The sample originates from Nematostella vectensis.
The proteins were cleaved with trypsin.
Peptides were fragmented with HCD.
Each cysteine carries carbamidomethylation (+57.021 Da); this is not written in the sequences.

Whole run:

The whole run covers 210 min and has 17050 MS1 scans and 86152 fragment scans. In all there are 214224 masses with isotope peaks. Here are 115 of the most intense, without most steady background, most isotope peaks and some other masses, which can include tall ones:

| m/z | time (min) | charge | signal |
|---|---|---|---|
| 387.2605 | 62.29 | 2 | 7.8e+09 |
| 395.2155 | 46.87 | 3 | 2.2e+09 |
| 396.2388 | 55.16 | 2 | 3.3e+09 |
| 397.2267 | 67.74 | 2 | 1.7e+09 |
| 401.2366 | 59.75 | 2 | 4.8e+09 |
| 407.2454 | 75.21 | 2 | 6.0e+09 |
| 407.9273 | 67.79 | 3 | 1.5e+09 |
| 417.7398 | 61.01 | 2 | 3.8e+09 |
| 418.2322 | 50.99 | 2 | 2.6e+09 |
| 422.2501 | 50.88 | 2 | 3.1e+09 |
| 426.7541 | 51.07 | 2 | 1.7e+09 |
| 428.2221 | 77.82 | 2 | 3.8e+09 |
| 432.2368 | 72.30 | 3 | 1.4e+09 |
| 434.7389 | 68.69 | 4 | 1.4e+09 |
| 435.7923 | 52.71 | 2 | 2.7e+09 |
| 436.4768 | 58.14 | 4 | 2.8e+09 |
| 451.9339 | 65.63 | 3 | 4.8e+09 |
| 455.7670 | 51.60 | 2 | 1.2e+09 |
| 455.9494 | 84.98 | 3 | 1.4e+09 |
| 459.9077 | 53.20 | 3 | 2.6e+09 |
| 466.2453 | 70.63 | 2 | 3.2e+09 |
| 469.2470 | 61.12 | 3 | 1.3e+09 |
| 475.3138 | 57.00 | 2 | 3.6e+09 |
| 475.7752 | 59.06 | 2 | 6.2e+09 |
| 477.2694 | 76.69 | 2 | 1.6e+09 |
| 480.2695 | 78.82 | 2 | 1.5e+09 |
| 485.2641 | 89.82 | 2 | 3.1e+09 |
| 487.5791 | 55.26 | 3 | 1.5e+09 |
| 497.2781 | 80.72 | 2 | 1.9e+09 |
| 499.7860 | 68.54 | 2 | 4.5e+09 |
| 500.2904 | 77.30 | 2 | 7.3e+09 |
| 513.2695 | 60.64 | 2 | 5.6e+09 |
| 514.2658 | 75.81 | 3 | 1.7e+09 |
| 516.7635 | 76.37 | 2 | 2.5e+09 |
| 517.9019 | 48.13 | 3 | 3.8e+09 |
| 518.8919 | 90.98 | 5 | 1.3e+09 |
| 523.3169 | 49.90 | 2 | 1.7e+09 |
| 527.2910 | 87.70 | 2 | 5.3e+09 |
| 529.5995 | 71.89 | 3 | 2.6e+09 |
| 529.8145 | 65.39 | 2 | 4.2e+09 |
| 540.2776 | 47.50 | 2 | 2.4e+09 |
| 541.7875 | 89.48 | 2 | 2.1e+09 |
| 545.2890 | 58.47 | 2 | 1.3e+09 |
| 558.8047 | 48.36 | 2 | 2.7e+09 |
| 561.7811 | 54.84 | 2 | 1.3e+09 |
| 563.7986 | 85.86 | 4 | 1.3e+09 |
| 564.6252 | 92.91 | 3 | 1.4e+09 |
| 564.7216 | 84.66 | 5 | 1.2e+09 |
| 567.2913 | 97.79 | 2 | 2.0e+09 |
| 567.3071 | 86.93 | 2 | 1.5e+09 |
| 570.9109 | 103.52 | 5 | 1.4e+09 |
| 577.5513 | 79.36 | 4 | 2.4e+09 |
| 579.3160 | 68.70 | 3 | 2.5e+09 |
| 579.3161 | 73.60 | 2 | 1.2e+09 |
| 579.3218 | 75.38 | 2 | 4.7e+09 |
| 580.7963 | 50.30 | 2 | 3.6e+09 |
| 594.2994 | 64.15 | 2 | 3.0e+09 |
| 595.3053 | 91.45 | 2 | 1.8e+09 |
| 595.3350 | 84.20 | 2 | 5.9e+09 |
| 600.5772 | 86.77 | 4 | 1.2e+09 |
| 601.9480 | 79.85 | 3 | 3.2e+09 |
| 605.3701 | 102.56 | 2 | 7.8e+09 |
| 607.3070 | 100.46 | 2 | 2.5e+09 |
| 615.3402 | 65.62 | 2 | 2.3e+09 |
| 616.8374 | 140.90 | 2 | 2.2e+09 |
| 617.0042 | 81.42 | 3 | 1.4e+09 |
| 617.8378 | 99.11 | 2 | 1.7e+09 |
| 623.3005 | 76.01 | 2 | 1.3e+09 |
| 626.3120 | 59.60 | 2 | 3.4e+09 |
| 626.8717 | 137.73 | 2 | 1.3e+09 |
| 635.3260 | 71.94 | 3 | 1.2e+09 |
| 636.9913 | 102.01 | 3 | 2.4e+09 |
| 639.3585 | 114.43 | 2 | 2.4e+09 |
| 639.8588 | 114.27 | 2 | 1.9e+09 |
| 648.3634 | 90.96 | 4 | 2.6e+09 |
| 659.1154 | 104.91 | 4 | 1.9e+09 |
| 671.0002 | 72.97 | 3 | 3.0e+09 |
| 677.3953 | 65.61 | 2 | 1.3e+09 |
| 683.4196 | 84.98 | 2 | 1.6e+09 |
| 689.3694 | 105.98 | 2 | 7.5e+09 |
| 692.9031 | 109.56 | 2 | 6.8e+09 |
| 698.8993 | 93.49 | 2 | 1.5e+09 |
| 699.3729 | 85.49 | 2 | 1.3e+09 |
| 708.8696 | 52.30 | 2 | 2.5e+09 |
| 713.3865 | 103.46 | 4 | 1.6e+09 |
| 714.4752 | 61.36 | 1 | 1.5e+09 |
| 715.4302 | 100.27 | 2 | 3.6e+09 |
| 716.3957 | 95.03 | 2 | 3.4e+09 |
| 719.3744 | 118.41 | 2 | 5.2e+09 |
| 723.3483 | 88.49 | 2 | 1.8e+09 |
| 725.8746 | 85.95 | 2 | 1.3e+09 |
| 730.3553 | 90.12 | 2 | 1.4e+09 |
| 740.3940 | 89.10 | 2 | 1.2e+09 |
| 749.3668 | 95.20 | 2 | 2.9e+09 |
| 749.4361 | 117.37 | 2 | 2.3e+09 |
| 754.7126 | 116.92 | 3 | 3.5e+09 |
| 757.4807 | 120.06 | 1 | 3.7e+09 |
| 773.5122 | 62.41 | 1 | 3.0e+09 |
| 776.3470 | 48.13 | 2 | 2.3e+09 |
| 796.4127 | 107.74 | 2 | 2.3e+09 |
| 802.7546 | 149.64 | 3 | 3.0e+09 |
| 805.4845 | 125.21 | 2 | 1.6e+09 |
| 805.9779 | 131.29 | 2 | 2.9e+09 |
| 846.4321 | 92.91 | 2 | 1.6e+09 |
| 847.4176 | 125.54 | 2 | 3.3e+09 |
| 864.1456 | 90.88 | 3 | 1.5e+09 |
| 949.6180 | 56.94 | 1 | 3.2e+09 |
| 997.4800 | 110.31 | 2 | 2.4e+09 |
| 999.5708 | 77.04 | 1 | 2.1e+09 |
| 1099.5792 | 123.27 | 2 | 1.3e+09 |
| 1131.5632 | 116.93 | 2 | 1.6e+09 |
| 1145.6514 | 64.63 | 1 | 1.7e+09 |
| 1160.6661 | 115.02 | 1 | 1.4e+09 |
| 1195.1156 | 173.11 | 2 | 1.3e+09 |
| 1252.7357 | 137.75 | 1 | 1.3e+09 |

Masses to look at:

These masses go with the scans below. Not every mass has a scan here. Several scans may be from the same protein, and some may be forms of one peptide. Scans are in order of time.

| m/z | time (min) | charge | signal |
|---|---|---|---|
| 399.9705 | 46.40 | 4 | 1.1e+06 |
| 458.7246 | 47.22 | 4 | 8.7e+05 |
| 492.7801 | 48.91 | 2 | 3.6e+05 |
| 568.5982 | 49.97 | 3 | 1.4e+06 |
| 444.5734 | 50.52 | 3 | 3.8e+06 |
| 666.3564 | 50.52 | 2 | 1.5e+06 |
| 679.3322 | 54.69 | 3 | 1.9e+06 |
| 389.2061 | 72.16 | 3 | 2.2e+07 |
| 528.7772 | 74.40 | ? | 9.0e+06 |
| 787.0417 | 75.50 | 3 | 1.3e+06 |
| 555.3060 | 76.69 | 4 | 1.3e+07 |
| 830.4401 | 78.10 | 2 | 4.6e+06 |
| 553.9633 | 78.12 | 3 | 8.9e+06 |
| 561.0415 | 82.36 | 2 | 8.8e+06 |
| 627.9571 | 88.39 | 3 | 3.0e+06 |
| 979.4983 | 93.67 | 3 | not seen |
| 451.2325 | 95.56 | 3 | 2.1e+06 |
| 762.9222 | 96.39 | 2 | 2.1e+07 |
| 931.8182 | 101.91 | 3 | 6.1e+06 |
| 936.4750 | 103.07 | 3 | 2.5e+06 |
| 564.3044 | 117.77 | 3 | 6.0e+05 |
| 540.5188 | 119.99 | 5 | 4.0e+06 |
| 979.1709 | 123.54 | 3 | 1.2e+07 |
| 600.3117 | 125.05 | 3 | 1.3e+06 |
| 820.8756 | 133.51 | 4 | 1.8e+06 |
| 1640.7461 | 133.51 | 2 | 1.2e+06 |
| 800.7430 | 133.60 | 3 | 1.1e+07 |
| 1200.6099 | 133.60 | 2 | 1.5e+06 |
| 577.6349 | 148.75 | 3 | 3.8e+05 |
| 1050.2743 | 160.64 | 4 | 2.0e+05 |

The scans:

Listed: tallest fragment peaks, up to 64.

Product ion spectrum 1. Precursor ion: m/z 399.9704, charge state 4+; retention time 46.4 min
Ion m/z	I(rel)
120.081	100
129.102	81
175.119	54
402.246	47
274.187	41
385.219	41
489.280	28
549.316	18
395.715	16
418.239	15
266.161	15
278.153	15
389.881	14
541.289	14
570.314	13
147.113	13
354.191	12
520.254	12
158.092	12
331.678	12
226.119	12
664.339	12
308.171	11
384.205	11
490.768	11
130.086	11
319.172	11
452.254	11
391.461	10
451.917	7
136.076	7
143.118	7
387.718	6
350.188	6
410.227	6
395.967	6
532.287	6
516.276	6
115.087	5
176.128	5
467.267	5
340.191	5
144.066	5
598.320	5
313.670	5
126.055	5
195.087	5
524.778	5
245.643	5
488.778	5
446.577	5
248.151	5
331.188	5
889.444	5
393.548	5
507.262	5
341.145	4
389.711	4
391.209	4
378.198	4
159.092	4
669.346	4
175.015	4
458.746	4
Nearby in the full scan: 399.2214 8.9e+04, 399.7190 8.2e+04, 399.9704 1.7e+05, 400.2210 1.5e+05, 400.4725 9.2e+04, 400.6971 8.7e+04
Peak annotations: y1 175.119; y2 274.187; y3 402.246; y4 549.316; y5 664.339; y7 889.444; b2 266.161; b8(2+) 467.267; b9(2+) 524.778; b9(3+) 350.188; b10(2+) 598.320; y1-NH3 158.092; y3-NH3 385.219; y4-NH3 532.287; b2-H2O 248.151; b8-NH3(2+) 458.746; b9-NH3(2+) 516.276; precursor-NH3(4+) 395.715; PQ internal 226.119; PQD internal 341.145; imm(F) 120.081; precursor-NH3(4+) iso1 395.967
Suggested sequence: HKLSNKPQDFQVR (0.98)

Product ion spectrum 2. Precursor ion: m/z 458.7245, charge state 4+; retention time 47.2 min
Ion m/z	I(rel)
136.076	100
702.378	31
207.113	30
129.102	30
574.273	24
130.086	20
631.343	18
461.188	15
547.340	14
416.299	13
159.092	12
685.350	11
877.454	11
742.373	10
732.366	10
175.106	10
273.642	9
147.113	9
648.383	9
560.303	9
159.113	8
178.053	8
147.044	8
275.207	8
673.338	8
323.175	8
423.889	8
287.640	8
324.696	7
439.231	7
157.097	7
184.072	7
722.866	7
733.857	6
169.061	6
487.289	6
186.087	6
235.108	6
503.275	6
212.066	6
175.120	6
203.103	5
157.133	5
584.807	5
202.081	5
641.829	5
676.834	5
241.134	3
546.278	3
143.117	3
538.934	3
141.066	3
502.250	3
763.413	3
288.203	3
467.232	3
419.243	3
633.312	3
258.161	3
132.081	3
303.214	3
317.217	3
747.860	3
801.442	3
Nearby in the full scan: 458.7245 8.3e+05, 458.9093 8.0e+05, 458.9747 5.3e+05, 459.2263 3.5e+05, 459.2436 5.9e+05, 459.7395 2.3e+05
Peak annotations: y1 147.113; y2 303.214; y3 416.299; y4 547.340; y5 648.383; y5(2+) 324.696; y6 763.413; y7 877.454; y7(2+) 439.231; y8(2+) 503.275; y9(2+) 584.807; y10(2+) 641.829; y11(2+) 685.350; y12(2+) 742.373; b2 235.108; y1-H2O 129.102; y1-NH3 130.086; y10-NH3(2+) 633.312; y11-NH3(2+) 676.834; y12-NH3(2+) 733.857; a2 207.113; NS-H2O internal 184.072; AN internal 186.087; NS internal 202.081; imm(Y) 136.076
Suggested sequence: YANNSNYKNDTMIRK (0.99)
Looks chimeric with: AHHDLVAANEGIK [z=3] - y3 317.217; b4 461.188; y5 560.303; b5 574.273; y6 631.343; b6 673.338; y7 702.378; y8 801.442

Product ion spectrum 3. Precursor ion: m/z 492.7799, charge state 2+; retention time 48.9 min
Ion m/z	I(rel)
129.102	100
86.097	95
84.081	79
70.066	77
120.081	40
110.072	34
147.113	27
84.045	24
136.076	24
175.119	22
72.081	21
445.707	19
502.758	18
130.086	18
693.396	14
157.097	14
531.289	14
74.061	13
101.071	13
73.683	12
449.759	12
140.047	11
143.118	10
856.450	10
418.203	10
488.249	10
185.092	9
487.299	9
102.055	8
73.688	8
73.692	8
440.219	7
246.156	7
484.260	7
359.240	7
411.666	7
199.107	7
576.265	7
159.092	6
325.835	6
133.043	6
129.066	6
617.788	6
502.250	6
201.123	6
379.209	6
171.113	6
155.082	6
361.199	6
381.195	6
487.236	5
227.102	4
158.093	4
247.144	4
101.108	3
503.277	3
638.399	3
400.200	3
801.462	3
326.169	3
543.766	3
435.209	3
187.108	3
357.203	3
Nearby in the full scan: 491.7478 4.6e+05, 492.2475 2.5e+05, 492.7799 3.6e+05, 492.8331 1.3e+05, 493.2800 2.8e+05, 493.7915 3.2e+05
Peak annotations: y1 147.113; y6 693.396; y7 856.450; y1-H2O 129.102; y1-NH3 130.086; a1 101.108; precursor-NH3(2+) 484.260; imm(Q-NH3) 84.045; imm(K-NH3) 84.081; imm(L/I) 86.097; imm(Q) 101.071; imm(F) 120.081; imm(Y) 136.076
Suggested sequence: KYFAQSLK (0.50)

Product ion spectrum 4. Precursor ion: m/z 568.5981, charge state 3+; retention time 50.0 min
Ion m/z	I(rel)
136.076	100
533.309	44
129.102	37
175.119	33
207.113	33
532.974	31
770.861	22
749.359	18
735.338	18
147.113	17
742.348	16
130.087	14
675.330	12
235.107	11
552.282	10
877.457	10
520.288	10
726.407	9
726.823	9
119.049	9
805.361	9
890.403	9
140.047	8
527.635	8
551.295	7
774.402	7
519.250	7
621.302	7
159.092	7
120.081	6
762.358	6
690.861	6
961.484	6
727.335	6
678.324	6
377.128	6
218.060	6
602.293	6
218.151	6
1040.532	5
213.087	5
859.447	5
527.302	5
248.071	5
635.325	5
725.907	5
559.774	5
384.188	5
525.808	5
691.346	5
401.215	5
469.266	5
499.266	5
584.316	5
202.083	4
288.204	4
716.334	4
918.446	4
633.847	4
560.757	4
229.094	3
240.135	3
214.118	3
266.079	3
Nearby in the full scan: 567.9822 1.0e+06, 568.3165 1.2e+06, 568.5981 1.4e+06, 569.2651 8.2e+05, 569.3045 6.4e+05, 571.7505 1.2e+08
Against scan 2, the neutral mass is about 128.10 Da lighter. The peaks in common include that scan's b2. Moved by the same mass: that scan's y2 to 175.119 (y1 here), y3 to 288.204 (y2 here), y5 to 520.288 (y4 here), y6 to 635.325 (y5 here), y7 to 749.359 (y6 here).
Peak annotations: y1 175.119; y2 288.204; y4 520.288; y5 635.325; y6 749.359; y7 877.457; y8 1040.532; y10(2+) 621.302; y11(2+) 678.324; y12(2+) 735.338; y13(2+) 770.861; b2 235.107; y7-H2O 859.447; y12-NH3(2+) 726.823; y13-NH3(2+) 762.358; a2 207.113; NS internal 202.083; NN internal 229.094; imm(Y) 136.076
Suggested sequence: YANNSNYKNDTMIR (0.99)

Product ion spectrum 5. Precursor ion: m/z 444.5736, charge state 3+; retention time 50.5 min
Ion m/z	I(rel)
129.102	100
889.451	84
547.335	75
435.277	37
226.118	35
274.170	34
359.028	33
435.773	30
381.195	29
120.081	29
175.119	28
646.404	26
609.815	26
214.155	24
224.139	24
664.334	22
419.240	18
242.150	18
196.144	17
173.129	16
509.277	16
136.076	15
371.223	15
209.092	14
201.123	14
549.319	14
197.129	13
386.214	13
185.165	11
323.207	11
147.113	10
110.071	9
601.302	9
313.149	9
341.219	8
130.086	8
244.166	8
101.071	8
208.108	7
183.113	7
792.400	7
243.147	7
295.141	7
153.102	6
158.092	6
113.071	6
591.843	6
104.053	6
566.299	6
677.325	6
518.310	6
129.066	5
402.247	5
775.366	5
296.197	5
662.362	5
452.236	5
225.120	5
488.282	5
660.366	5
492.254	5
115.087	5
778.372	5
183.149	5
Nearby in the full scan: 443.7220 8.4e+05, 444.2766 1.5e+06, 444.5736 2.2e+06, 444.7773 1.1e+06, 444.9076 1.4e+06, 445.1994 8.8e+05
Compared with scan 1, the neutral mass is about 265.15 Da lighter. Recurring here: that scan's y1, y3, y4 and y7.
Peak annotations: y1 175.119; y3 402.247; y4 549.319; y6 792.400; y7 889.451; y8(2+) 509.277; y9(2+) 566.299; y10(2+) 609.815; b2 201.123; y1-NH3 158.092; y6-NH3 775.366; y10-NH3(2+) 601.302; b2-H2O 183.113; a2 173.129; imm(Q) 101.071; imm(F) 120.081
Suggested sequence: LSNKPQDFQVR (0.99)

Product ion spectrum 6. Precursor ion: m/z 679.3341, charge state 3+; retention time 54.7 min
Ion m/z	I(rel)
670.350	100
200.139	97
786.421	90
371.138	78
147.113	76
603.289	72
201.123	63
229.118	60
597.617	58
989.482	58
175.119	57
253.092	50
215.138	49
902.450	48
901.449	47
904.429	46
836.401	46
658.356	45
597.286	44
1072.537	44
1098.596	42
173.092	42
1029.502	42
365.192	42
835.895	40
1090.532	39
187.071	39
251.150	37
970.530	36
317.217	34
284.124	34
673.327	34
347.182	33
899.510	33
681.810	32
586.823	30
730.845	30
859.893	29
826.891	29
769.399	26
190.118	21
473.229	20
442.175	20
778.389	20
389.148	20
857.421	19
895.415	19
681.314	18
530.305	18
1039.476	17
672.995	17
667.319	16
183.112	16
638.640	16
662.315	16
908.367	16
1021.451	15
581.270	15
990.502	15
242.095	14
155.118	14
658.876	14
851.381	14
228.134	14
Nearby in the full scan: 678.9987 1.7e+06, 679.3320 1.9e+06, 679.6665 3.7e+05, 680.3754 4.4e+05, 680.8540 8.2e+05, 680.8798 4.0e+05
Peak annotations: y1 147.113; y3 317.217; y8 902.450; y9 989.482; y10 1090.532; y15(2+) 778.389; y16(2+) 835.895; y17(2+) 904.429; y17(3+) 603.289; b2 228.134; b3 365.192; b9(2+) 473.229; b13(2+) 681.314; b14(2+) 730.845; b16(2+) 859.893; b17(2+) 895.415; y10-H2O 1072.537; y16-H2O(2+) 826.891; b3-H2O 347.182; b16-NH3(2+) 851.381; a2 200.139; precursor-H2O(3+) 672.995; precursor-NH3(3+) 673.327; b13(2+) iso1 681.810; y16(2+) iso1 836.401
Suggested sequence: NLHDALSGHTSNNVEEAVK with an M+1 precursor (0.99)

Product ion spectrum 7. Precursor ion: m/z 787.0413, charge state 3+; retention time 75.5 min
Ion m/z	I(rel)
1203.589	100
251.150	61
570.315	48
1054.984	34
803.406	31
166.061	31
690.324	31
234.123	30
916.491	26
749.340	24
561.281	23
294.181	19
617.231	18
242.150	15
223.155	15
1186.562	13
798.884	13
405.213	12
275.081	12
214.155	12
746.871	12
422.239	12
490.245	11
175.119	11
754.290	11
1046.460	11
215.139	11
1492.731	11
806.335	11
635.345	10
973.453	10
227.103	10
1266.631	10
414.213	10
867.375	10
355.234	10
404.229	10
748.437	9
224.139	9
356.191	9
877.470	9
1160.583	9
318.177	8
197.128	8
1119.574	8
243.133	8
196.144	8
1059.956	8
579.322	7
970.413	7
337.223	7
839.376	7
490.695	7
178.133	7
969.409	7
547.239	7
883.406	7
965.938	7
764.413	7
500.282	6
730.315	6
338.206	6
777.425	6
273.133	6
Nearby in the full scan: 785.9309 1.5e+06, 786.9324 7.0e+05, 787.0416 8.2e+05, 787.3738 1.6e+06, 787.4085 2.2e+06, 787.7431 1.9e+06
Peak annotations: y2 294.181; y3 422.239; y5 635.345; y5(2+) 318.177; y6 748.437; y7 877.470; y9 1119.574; y10 1266.631; y12 1492.731; y12(2+) 746.871; y16(2+) 973.453; y17(2+) 1054.984; y18(3+) 749.340; b2 251.150; b3 414.213; b6 730.315; b7 867.375; b9(2+) 547.239; b13(2+) 806.335; y3-H2O 404.229; y3-NH3 405.213; y17-NH3(2+) 1046.460; a2 223.155; a7 839.376
Suggested sequence: IHYNSDHPEFNQELNVQFK (0.99)

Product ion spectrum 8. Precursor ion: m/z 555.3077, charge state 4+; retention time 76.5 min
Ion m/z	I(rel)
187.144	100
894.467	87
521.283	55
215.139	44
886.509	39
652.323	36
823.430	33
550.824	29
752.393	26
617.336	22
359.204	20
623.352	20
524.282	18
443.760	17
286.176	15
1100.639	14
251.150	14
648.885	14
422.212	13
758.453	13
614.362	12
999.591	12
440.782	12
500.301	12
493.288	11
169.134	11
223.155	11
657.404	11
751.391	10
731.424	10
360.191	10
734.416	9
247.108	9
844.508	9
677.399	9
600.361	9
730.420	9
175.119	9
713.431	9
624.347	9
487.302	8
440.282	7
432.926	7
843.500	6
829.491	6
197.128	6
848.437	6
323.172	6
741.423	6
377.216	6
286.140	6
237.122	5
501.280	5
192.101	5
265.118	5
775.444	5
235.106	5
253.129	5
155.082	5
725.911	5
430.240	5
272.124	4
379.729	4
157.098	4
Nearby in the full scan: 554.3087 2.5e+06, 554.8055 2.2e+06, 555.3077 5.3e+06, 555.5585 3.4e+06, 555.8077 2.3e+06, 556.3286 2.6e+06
Peak annotations: y1 175.119; y3 359.204; y4 487.302; y6 657.404; y7 758.453; y7(2+) 379.729; y8 829.491; y9 886.509; y9(2+) 443.760; y10 999.591; y10(2+) 500.301; y11 1100.639; y11(2+) 550.824; y12(2+) 600.361; y13(2+) 648.885; y13(3+) 432.926; y14(2+) 677.399; y15(2+) 734.416; b2 251.150; b4 422.212; b5 521.283; b6 652.323; b7 751.391; y7-NH3 741.423; y16-NH3(2+) 775.444; a2 223.155; a5 493.288; GP internal 155.082; PV-CO internal 169.134; TL-CO internal 187.144; PV internal 197.128; TL internal 215.139
Suggested sequence: HIGNVMVNGPVTLGATGLKPSR (0.75)

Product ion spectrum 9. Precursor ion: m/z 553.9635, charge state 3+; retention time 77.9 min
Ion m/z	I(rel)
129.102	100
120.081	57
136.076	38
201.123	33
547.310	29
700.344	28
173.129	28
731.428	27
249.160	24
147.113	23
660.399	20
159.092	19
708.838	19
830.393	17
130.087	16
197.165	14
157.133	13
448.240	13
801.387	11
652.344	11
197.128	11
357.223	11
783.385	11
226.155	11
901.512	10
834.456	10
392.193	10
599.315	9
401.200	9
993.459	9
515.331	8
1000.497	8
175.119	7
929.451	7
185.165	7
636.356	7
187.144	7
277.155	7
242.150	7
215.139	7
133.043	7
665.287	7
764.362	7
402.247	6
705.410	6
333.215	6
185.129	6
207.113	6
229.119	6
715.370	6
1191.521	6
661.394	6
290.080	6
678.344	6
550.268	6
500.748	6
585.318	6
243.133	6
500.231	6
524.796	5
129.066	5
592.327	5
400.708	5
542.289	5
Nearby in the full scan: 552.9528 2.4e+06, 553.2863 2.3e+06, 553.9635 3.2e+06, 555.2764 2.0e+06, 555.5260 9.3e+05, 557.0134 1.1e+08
Peak annotations: y1 147.113; y3 333.215; y4 448.240; y5 547.310; y6 660.399; y7 731.428; b2 201.123; b3 357.223; b5 585.318; b6 700.344; b7 801.387; b7(2+) 401.200; b8 929.451; b9 1000.497; b9(2+) 500.748; y1-H2O 129.102; y1-NH3 130.087; b7-H2O 783.385; b7-H2O(2+) 392.193; a2 173.129; RPMD internal 500.231
Suggested sequence: SIRPMDTQAIVDSVK (0.99)

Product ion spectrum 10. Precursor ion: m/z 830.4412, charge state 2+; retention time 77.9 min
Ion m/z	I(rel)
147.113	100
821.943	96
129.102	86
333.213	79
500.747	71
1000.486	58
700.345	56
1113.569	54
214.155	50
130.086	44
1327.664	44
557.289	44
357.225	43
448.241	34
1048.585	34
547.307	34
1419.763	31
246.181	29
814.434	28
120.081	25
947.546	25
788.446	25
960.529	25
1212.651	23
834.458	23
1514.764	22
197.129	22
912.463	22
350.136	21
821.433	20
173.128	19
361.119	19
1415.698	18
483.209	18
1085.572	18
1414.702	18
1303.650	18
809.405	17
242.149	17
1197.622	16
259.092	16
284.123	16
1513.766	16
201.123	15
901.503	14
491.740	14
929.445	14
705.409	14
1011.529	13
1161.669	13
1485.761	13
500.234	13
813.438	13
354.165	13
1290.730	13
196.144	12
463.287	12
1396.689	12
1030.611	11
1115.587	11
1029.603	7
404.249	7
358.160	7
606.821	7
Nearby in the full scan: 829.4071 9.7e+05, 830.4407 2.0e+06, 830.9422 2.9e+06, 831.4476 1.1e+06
The same neutral mass as scan 9, at another charge and at about the same time. Shared peaks include scan 9's b6, b8, b9, b9(2+), y1, y3, y4 and y5.
Peak annotations: y1 147.113; y2 246.181; y3 333.213; y4 448.241; y5 547.307; y9 960.529; y12 1303.650; b2 201.123; b3 357.225; b6 700.345; b8 929.445; b9 1000.486; b9(2+) 500.747; b10 1113.569; b10(2+) 557.289; b11 1212.651; b11(2+) 606.821; b12 1327.664; b13 1414.702; b14 1513.766; y1-H2O 129.102; y1-NH3 130.086; b9-H2O(2+) 491.740; b13-H2O 1396.689; a2 173.128; a10 1085.572; precursor-H2O(2+) 821.433; b13 iso1 1415.698; b14 iso1 1514.764
Suggested sequence: SIRPMDTQAIVDSVK (0.99)

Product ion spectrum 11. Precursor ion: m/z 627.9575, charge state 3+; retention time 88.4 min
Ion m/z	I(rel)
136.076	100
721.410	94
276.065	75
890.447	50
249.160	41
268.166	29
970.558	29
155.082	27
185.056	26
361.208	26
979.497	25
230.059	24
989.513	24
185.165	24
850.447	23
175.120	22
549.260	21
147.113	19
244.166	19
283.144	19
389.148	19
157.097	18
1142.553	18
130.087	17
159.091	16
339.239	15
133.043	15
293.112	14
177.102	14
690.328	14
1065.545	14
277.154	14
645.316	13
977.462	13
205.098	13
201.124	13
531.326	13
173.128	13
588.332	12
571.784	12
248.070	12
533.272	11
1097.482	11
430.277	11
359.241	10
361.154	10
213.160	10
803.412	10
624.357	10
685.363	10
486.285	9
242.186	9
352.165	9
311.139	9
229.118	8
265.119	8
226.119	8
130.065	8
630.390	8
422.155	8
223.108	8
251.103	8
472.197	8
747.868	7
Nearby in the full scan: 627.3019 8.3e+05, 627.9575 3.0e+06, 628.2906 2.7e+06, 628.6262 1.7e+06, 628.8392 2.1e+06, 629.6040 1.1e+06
Peak annotations: y1 175.120; y3 359.241; y4 430.277; y6 624.357; y7 721.410; y7(2+) 361.208; y8 850.447; y9 979.497; y10 1142.553; y10(2+) 571.784; y11(2+) 645.316; b2 276.065; b3 389.148; a1 133.043; a2 248.070; a3 361.154; PG internal 155.082; GF-CO internal 177.102; DI-CO internal 201.124; GF internal 205.098; DI internal 229.118; YE-CO internal 265.119; FY-CO internal 283.144; YE internal 293.112; FY internal 311.139; GFF internal 352.165; YEE internal 422.155; imm(Y) 136.076
Suggested sequence: CDIGFFYEEPGHAAIR (0.99)

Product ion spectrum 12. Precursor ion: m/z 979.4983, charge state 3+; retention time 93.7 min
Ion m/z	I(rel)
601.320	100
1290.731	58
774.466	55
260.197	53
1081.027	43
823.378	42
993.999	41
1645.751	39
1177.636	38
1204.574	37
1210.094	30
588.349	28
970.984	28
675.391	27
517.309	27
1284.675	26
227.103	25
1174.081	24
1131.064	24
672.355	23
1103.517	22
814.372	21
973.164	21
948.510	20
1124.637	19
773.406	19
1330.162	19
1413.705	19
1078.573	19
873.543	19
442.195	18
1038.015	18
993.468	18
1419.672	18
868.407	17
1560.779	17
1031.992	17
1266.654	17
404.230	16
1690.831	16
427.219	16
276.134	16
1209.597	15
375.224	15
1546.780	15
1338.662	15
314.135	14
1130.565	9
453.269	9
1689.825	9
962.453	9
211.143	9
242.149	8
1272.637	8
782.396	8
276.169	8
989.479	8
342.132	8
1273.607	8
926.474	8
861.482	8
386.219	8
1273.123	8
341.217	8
Peak annotations: y2 260.197; y8 873.543; y11 1124.637; y12 1284.675; y13 1413.705; y14 1560.779; y15 1689.825; y18(2+) 993.999; y22(2+) 1174.081; y23(2+) 1209.597; y25(2+) 1330.162; b2 276.169; b3 404.230; b4 517.309; b5 588.349; b6 675.391; b7 774.466; b8 861.482; b9 948.510; b20(2+) 1081.027; b21(2+) 1130.565; y12-H2O 1266.654; b3-H2O 386.219; b24-H2O(2+) 1272.637; b24-NH3(2+) 1273.123; precursor-NH3(3+) 973.164; QL internal 242.149; FQ internal 276.134; PSIE internal 427.219; b21(2+) iso1 1131.064; y23(2+) iso1 1210.094; y15 iso1 1690.831
Suggested sequence: KFQLASVSSPSIEFECGGHVVNSTIIK with an M+2 precursor (0.90)

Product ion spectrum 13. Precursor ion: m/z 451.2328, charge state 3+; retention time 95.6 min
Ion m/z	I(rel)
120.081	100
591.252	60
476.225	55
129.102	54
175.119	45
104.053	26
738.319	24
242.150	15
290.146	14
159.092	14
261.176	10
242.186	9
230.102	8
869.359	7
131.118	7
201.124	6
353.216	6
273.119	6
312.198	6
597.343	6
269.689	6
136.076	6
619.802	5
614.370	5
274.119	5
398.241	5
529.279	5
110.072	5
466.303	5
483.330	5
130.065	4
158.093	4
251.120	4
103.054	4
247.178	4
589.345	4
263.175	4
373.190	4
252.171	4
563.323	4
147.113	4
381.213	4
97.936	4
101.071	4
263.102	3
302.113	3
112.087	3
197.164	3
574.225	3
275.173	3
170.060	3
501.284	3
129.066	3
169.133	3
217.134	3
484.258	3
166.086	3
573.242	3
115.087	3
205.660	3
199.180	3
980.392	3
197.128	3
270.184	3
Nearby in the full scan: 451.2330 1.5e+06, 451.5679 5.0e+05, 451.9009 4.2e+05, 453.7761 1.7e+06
Peak annotations: y1 175.119; y2 290.146; y3 476.225; y4 591.252; y5 738.319; y6 869.359; y9(2+) 619.802; b2 242.186; b4 483.330; b5 614.370; y1-NH3 158.093; y2-NH3 273.119; y3-NH3(2+) 230.102; y4-H2O 573.242; y4-NH3 574.225; y7-NH3 980.392; b3-H2O(2+) 169.133; b4-NH3 466.303; b5-NH3 597.343; LQ internal 242.150; FD internal 263.102; DW-CO internal 274.119; DW internal 302.113; LQM internal 373.190; KLQM internal 501.284; imm(Q) 101.071; imm(M) 104.053; imm(R-NH3) 112.087; imm(F) 120.081; imm(W) 159.092
Suggested sequence: LKLQMFDWDR (0.99)

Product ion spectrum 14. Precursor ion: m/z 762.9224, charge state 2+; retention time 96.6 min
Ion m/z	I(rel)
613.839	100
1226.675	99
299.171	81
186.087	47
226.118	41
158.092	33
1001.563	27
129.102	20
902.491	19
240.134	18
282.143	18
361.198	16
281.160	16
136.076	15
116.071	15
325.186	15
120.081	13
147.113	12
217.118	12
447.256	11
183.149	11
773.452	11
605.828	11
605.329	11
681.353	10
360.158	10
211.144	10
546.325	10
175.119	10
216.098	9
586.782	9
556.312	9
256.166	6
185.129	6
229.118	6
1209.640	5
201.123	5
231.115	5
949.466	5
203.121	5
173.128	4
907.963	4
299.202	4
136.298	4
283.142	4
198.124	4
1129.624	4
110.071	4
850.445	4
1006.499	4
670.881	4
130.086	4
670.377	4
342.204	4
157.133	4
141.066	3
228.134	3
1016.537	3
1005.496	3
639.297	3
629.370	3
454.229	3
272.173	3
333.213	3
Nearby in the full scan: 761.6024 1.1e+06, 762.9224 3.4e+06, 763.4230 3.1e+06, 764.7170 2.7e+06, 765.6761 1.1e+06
Peak annotations: y1 147.113; y3 333.213; y4 447.256; y5 546.325; y7 773.452; y8 902.491; y9 1001.563; y10 1129.624; y11 1226.675; y11(2+) 613.839; y12(2+) 670.377; b2 186.087; b3 299.171; y1-H2O 129.102; y1-NH3 130.086; y10-H2O(2+) 556.312; y11-NH3 1209.640; b3-H2O 281.160; b3-NH3 282.143; a2 158.092; AL-CO internal 157.133; LP-CO internal 183.149; AL internal 185.129; PQ-CO internal 198.124; VE-CO internal 201.123; LP internal 211.144; PQ internal 226.118; QV internal 228.134; VE internal 229.118; PQV internal 325.186; PQVE internal 454.229; PQVENI internal 681.353; y12(2+) iso1 670.881
Suggested sequence: NALPQVENIVNSVK (0.99)

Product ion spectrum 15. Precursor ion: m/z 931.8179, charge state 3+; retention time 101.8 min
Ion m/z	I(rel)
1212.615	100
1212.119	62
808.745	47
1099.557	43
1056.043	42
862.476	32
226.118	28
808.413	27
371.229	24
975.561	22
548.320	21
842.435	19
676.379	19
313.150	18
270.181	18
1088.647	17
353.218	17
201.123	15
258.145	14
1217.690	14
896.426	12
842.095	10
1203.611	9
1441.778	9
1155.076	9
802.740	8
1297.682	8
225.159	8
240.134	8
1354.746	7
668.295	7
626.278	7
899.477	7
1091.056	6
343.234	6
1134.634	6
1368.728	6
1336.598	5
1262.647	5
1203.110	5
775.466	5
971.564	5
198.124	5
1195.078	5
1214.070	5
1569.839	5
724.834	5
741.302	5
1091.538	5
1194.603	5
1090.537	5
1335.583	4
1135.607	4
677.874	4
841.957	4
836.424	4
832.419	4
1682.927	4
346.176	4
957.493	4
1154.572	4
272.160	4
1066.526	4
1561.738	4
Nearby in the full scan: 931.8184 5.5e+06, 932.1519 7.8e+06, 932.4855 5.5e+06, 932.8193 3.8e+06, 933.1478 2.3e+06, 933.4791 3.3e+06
Peak annotations: y4 548.320; y5 676.379; y7 862.476; y8 975.561; y9 1088.647; y10 1217.690; y11 1354.746; y11(2+) 677.874; y12 1441.778; y13 1569.839; y14 1682.927; y14(2+) 841.957; y15(2+) 899.477; y18(2+) 1056.043; y19(2+) 1099.557; y21(2+) 1212.119; y22(2+) 1262.647; y22(3+) 842.095; b3 270.181; b4 371.229; y20-H2O(2+) 1154.572; y20-NH3(2+) 1155.076; y21-H2O(2+) 1203.110; b4-H2O 353.218; a4 343.234; PQ-CO internal 198.124; VT internal 201.123; PQ internal 226.118; GVT-H2O internal 240.134; GVT internal 258.145; PQS internal 313.150; PQSPTD internal 626.278; y22(3+) iso1 842.435; y21-H2O(2+) iso1 1203.611; y21(2+) iso1 1212.615
Suggested sequence: LGVTPQSPTDDLQSHEIISVQPYLR (0.99)

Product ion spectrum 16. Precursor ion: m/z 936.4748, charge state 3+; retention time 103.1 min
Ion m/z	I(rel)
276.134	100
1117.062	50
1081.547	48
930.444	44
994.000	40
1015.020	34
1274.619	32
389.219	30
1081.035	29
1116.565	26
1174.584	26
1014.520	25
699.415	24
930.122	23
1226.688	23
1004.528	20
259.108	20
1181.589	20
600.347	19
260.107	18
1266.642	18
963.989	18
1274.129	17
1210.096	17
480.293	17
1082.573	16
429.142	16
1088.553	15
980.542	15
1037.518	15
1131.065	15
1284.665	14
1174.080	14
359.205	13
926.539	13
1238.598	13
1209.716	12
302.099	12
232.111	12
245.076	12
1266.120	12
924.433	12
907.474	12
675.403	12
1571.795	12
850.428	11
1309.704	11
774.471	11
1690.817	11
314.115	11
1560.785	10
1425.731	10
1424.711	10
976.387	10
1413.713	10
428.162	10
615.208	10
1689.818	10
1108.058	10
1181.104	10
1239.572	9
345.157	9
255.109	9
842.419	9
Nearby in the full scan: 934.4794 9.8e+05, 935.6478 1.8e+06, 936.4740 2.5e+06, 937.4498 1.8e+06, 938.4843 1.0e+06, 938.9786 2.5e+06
Peak annotations: y6 675.403; y7 774.471; y12 1284.665; y13 1413.713; y14 1560.785; y15 1689.818; y18(2+) 994.000; y19(2+) 1037.518; y20(2+) 1081.035; y22(2+) 1174.080; b2 276.134; b3 389.219; b2-NH3 259.108; y22(2+) iso1 1174.584; y15 iso1 1690.817
Suggested sequence: FQLASVSSPSIEFECGGHVVNSTIIK with an M+1 precursor (0.99)

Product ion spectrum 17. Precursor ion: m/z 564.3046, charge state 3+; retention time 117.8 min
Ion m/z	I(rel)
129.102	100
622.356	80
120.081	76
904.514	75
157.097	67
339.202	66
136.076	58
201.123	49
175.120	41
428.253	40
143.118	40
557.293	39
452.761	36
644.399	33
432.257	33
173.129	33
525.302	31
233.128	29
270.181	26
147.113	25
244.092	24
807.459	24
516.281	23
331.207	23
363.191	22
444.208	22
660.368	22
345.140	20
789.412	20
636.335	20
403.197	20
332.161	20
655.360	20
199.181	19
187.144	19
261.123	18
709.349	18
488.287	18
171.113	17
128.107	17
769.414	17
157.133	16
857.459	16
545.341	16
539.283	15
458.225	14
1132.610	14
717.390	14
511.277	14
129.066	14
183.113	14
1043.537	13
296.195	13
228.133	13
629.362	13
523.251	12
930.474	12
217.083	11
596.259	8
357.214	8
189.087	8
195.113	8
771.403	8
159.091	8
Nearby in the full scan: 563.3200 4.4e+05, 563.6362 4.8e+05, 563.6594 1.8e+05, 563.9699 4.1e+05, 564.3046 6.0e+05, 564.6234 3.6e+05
Peak annotations: y1 147.113; y6 644.399; y7 807.459; y8 904.514; y8(2+) 452.761; y10 1132.610; b2 201.123; b5 444.208; b6 557.293; y1-H2O 129.102; b2-H2O 183.113; b6-H2O 539.283; b7-H2O 636.335; a2 173.129; GAD internal 244.092; PYA internal 332.161; TGAD internal 345.140; PYAA internal 403.197; PYAAL internal 516.281; PYAALL internal 629.362; imm(Y) 136.076
Suggested sequence: VTGADIPMPYAALLEK with an M+2 precursor (0.90)

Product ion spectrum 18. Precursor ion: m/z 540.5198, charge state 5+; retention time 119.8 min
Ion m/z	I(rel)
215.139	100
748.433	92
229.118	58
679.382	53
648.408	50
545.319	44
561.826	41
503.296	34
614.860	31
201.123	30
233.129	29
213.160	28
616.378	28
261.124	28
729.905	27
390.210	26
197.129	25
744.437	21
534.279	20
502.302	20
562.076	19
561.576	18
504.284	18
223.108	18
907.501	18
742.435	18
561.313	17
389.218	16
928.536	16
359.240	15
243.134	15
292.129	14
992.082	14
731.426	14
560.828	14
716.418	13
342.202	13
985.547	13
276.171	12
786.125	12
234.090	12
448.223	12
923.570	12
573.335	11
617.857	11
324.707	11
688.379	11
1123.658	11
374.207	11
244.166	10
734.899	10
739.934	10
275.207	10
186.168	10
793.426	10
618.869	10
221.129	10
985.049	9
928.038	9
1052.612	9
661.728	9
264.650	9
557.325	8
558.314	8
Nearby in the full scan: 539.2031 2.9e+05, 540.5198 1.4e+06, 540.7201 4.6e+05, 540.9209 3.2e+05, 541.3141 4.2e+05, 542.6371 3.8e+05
Peak annotations: no ion series assigned
Suggested sequence: none found

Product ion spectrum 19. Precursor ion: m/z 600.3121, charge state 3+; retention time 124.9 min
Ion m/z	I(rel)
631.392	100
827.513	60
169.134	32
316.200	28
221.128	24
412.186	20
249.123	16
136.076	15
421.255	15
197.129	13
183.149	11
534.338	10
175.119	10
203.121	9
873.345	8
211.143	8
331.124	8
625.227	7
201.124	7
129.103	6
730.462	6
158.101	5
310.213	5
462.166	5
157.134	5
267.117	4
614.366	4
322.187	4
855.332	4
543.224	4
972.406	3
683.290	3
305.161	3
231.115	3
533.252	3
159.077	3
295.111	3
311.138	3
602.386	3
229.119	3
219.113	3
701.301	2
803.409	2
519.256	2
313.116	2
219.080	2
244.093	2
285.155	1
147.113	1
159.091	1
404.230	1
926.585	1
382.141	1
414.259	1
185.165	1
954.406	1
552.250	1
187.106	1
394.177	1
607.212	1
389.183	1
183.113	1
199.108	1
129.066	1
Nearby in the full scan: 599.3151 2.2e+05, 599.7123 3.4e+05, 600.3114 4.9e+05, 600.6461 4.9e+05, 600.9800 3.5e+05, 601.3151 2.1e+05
Peak annotations: y1 175.119; y2 322.187; y3 421.255; y4 534.338; y5 631.392; y5(2+) 316.200; y6 730.462; y7 827.513; y7(2+) 414.259; y8 926.585; b2 249.123; b3 412.186; b4 543.224; b6 701.301; b8 873.345; b9 972.406; y2-NH3 305.161; y3-NH3 404.230; y5-NH3 614.366; b2-H2O 231.115; b3-H2O 394.177; b6-H2O 683.290; b8-H2O 855.332; b9-H2O 954.406; a2 221.128; AG internal 129.066; SA internal 159.077; VP-CO internal 169.134; PI-CO internal 183.149; VP internal 197.129; PI internal 211.143; MS internal 219.080; AGD internal 244.093; YM-CO internal 267.117; YM internal 295.111; VPI internal 310.213; FY internal 311.138; SAGD internal 331.124; YMS internal 382.141; imm(Y) 136.076
Suggested sequence: TFYMSAGDVPVPIVFR (0.99)

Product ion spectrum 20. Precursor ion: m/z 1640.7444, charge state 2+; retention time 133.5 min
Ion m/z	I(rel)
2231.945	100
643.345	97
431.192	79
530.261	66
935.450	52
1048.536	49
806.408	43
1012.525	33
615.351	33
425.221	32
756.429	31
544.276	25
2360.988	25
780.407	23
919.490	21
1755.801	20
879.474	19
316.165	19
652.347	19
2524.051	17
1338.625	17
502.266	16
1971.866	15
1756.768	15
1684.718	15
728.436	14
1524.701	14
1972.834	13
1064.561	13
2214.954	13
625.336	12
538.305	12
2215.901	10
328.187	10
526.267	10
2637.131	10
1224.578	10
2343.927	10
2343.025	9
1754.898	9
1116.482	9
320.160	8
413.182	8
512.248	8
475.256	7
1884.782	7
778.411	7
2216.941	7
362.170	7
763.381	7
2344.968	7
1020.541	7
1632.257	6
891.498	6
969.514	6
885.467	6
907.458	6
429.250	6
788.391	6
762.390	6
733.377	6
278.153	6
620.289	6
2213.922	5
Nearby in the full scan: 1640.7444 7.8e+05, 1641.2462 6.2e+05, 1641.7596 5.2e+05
Peak annotations: y2 278.153; y3 425.221; y4 538.305; y5 652.347; y6 780.407; y7 879.474; y9 1064.561; y10 1224.578; y11 1338.625; y14 1684.718; y16 1884.782; y19 2231.945; y19(2+) 1116.482; y20 2360.988; y21 2524.051; y22 2637.131; b4 429.250; b5 544.276; b6 643.345; b7 756.429; b8 919.490; b9 1048.536; b15 1755.801; y6-NH3 763.381; y19-H2O 2213.922; b5-H2O 526.267; b6-H2O 625.336; a6 615.351; a7 728.436; a8 891.498; a9 1020.541; PAF internal 316.165; DVL internal 328.187; FDV internal 362.170; PAFD internal 431.192; FDVL internal 475.256; PAFDV internal 530.261
Suggested sequence: IPAFDVLYEPYSEACGENCGQVQNIFMK with an M+1 precursor (0.99)

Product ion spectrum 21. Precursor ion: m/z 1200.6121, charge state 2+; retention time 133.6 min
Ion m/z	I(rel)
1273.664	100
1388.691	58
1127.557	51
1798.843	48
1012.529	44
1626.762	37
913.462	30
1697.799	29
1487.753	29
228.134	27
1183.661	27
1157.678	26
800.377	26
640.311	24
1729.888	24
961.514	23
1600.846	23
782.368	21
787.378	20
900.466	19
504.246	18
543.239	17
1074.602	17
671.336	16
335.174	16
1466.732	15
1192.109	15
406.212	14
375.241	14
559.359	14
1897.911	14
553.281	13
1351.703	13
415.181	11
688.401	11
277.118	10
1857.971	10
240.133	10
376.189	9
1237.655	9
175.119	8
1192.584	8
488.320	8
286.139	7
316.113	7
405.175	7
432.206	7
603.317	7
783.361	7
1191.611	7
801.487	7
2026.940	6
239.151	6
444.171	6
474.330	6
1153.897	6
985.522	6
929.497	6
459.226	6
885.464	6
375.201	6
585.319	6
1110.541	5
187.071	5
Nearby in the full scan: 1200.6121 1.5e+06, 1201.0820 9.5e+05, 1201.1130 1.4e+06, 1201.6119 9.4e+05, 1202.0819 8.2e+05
Peak annotations: y3 335.174; y4 406.212; y5 553.281; y6 640.311; y7 787.378; y8 900.466; y11 1273.664; y12 1388.691; y13 1487.753; y14 1600.846; y15 1729.888; y16 1857.971; y16(2+) 929.497; b3 286.139; b4 415.181; b5 543.239; b6 671.336; b7 800.377; b8 913.462; b9 1012.529; b10 1127.557; b7-H2O 782.368; b10-NH3 1110.541; a8 885.464; precursor-H2O(2+) 1191.611; GE internal 187.071; GEE internal 316.113; GEEQ internal 444.171; precursor-H2O(2+) iso1 1192.109
Suggested sequence: VGEEQKELVDPYLLFSFAGMK (0.99)

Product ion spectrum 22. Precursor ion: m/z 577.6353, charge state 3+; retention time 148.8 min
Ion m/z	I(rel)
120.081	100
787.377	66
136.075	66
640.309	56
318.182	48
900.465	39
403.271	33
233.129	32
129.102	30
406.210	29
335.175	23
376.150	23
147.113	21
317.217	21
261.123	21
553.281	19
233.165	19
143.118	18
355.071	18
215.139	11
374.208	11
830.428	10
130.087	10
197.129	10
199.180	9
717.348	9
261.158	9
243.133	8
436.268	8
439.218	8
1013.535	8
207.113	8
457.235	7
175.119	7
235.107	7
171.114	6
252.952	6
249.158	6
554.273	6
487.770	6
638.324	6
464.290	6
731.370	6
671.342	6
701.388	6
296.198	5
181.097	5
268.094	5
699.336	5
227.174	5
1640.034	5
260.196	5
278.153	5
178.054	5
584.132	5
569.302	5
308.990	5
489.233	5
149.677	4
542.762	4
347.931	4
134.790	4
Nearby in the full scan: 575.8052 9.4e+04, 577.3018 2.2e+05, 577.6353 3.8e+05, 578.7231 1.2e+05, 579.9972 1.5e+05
Peak annotations: y1 147.113; y2 278.153; y3 335.175; y4 406.210; y5 553.281; y6 640.309; y7 787.377; y8 900.465; y9 1013.535; b2 243.133; b4 457.235; b5 554.273; b6 717.348; b7 830.428; y1-H2O 129.102; y1-NH3 130.087; y2-NH3 261.123; b4-H2O 439.218; b6-H2O 699.336; a2 215.139; LL-CO internal 199.180; FS-CO internal 207.113; LL internal 227.174; LF-CO internal 233.165; FS internal 235.107; LF internal 261.158; PYL internal 374.208; DPY internal 376.150; DPYL internal 489.233; imm(F) 120.081; imm(Y) 136.075
Suggested sequence: ELVDPYLLFSFAGMK with an M+1 precursor (0.99)

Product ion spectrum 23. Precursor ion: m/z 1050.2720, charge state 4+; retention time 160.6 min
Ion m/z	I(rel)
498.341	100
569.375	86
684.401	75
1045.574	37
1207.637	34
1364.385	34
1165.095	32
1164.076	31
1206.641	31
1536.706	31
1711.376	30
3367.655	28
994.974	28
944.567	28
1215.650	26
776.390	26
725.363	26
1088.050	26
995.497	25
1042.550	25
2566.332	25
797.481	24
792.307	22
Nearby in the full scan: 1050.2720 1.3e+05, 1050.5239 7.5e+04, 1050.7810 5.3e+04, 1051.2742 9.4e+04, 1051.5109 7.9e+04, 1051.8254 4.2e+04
Peak annotations: y4 498.341; y5 569.375; y6 684.401; y7 797.481; y8 944.567; y10 1206.641; b19(2+) 994.974; y9-NH3 1042.550; b23-H2O(2+) 1164.076; y10 iso1 1207.637
Suggested sequence: TNHLVTVEGGWPHFGVGAEIAATVMESEAFDFLDAPIIR with an M+1 precursor (0.55)

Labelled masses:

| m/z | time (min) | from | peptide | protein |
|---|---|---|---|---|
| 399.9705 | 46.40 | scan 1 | HKLSNKPQDFQVR | C2 domain-containing protein (A7SHC0) |
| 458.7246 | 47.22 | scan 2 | YANNSNYKNDTMIRK | Uncharacterized protein (A7RP78) |
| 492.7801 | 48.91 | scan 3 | KYFAQSLK (only a guess) | ER membrane protein complex subunit 2 (A7S9U3), if the peptide is right |
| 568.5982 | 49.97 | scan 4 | YANNSNYKNDTMIR | Uncharacterized protein (A7RP78) |
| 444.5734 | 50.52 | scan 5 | LSNKPQDFQVR | C2 domain-containing protein (A7SHC0) |
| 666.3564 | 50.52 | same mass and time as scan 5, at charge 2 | LSNKPQDFQVR | C2 domain-containing protein (A7SHC0) |
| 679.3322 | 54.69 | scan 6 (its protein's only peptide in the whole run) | NLHDALSGHTSNNVEEAVK with an M+1 precursor | Elongator complex protein 3 (A7SA82) (rests on one peptide) |
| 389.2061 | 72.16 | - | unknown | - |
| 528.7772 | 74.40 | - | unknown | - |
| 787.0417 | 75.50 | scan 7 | IHYNSDHPEFNQELNVQFK | C2 domain-containing protein (A7SHC0) |
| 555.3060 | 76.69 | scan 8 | HIGNVMVNGPVTLGATGLKPSR (uncertain) | - |
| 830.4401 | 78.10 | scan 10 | SIRPMDTQAIVDSVK | Pyruvate dehydrogenase E1 component subunit beta (A7S6S9) |
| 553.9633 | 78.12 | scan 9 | SIRPMDTQAIVDSVK | Pyruvate dehydrogenase E1 component subunit beta (A7S6S9) |
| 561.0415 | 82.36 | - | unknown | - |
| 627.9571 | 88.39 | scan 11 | CDIGFFYEEPGHAAIR | C2 domain-containing protein (A7SHC0) |
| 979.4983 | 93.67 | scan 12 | KFQLASVSSPSIEFECGGHVVNSTIIK with an M+2 precursor | C2 domain-containing protein (A7SHC0) |
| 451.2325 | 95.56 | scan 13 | LKLQMFDWDR | C2 domain-containing protein (A7SHC0) |
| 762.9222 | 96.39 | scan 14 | NALPQVENIVNSVK | Pyruvate dehydrogenase E1 component subunit beta (A7S6S9) |
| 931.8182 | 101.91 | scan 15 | LGVTPQSPTDDLQSHEIISVQPYLR | C2 domain-containing protein (A7SHC0) |
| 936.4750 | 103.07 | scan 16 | FQLASVSSPSIEFECGGHVVNSTIIK with an M+1 precursor | C2 domain-containing protein (A7SHC0) |
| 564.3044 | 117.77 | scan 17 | VTGADIPMPYAALLEK with an M+2 precursor | Pyruvate dehydrogenase E1 component subunit beta (A7S6S9) |
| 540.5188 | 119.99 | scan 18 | unknown | - |
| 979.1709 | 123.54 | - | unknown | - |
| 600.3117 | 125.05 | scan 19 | TFYMSAGDVPVPIVFR | Pyruvate dehydrogenase E1 component subunit beta (A7S6S9) |
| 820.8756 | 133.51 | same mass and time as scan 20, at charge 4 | IPAFDVLYEPYSEACGENCGQVQNIFMK with an M+1 precursor | C2 domain-containing protein (A7SHC0) |
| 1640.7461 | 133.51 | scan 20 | IPAFDVLYEPYSEACGENCGQVQNIFMK with an M+1 precursor | C2 domain-containing protein (A7SHC0) |
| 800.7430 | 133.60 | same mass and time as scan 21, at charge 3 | VGEEQKELVDPYLLFSFAGMK | C2 domain-containing protein (A7SHC0) |
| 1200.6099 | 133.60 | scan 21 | VGEEQKELVDPYLLFSFAGMK | C2 domain-containing protein (A7SHC0) |
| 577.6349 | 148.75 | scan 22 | ELVDPYLLFSFAGMK with an M+1 precursor | C2 domain-containing protein (A7SHC0) |
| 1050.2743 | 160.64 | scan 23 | TNHLVTVEGGWPHFGVGAEIAATVMESEAFDFLDAPIIR with an M+1 precursor (uncertain) | Pyruvate dehydrogenase E1 component subunit beta (A7S6S9), if the peptide is right |

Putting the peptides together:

- Scans 1, 5, 7, 11, 12, 13, 15, 16, 20, 21 and 22: 11 peptides of C2 domain-containing protein (NEMVEDRAFT_v1g50268, A7SHC0). These scans cover residues 8-20, 101-116, 204-224, 229-247, 255-264, 348-372, 594-621 and 1103-1129 of its 1189 residues.
- Scans 2 and 4: 2 peptides of Uncharacterized protein (NEMVEDRAFT_v1g200013, A7RP78). These scans cover residues 36-50 of its 148 residues.
- Scans 9, 10, 14, 17 and 19: 4 peptides of Pyruvate dehydrogenase E1 component subunit beta (NEMVEDRAFT_v1g236978, A7S6S9). These scans cover residues 134-149, 274-288 and 329-358 of its 364 residues. Scan 23 may belong here too.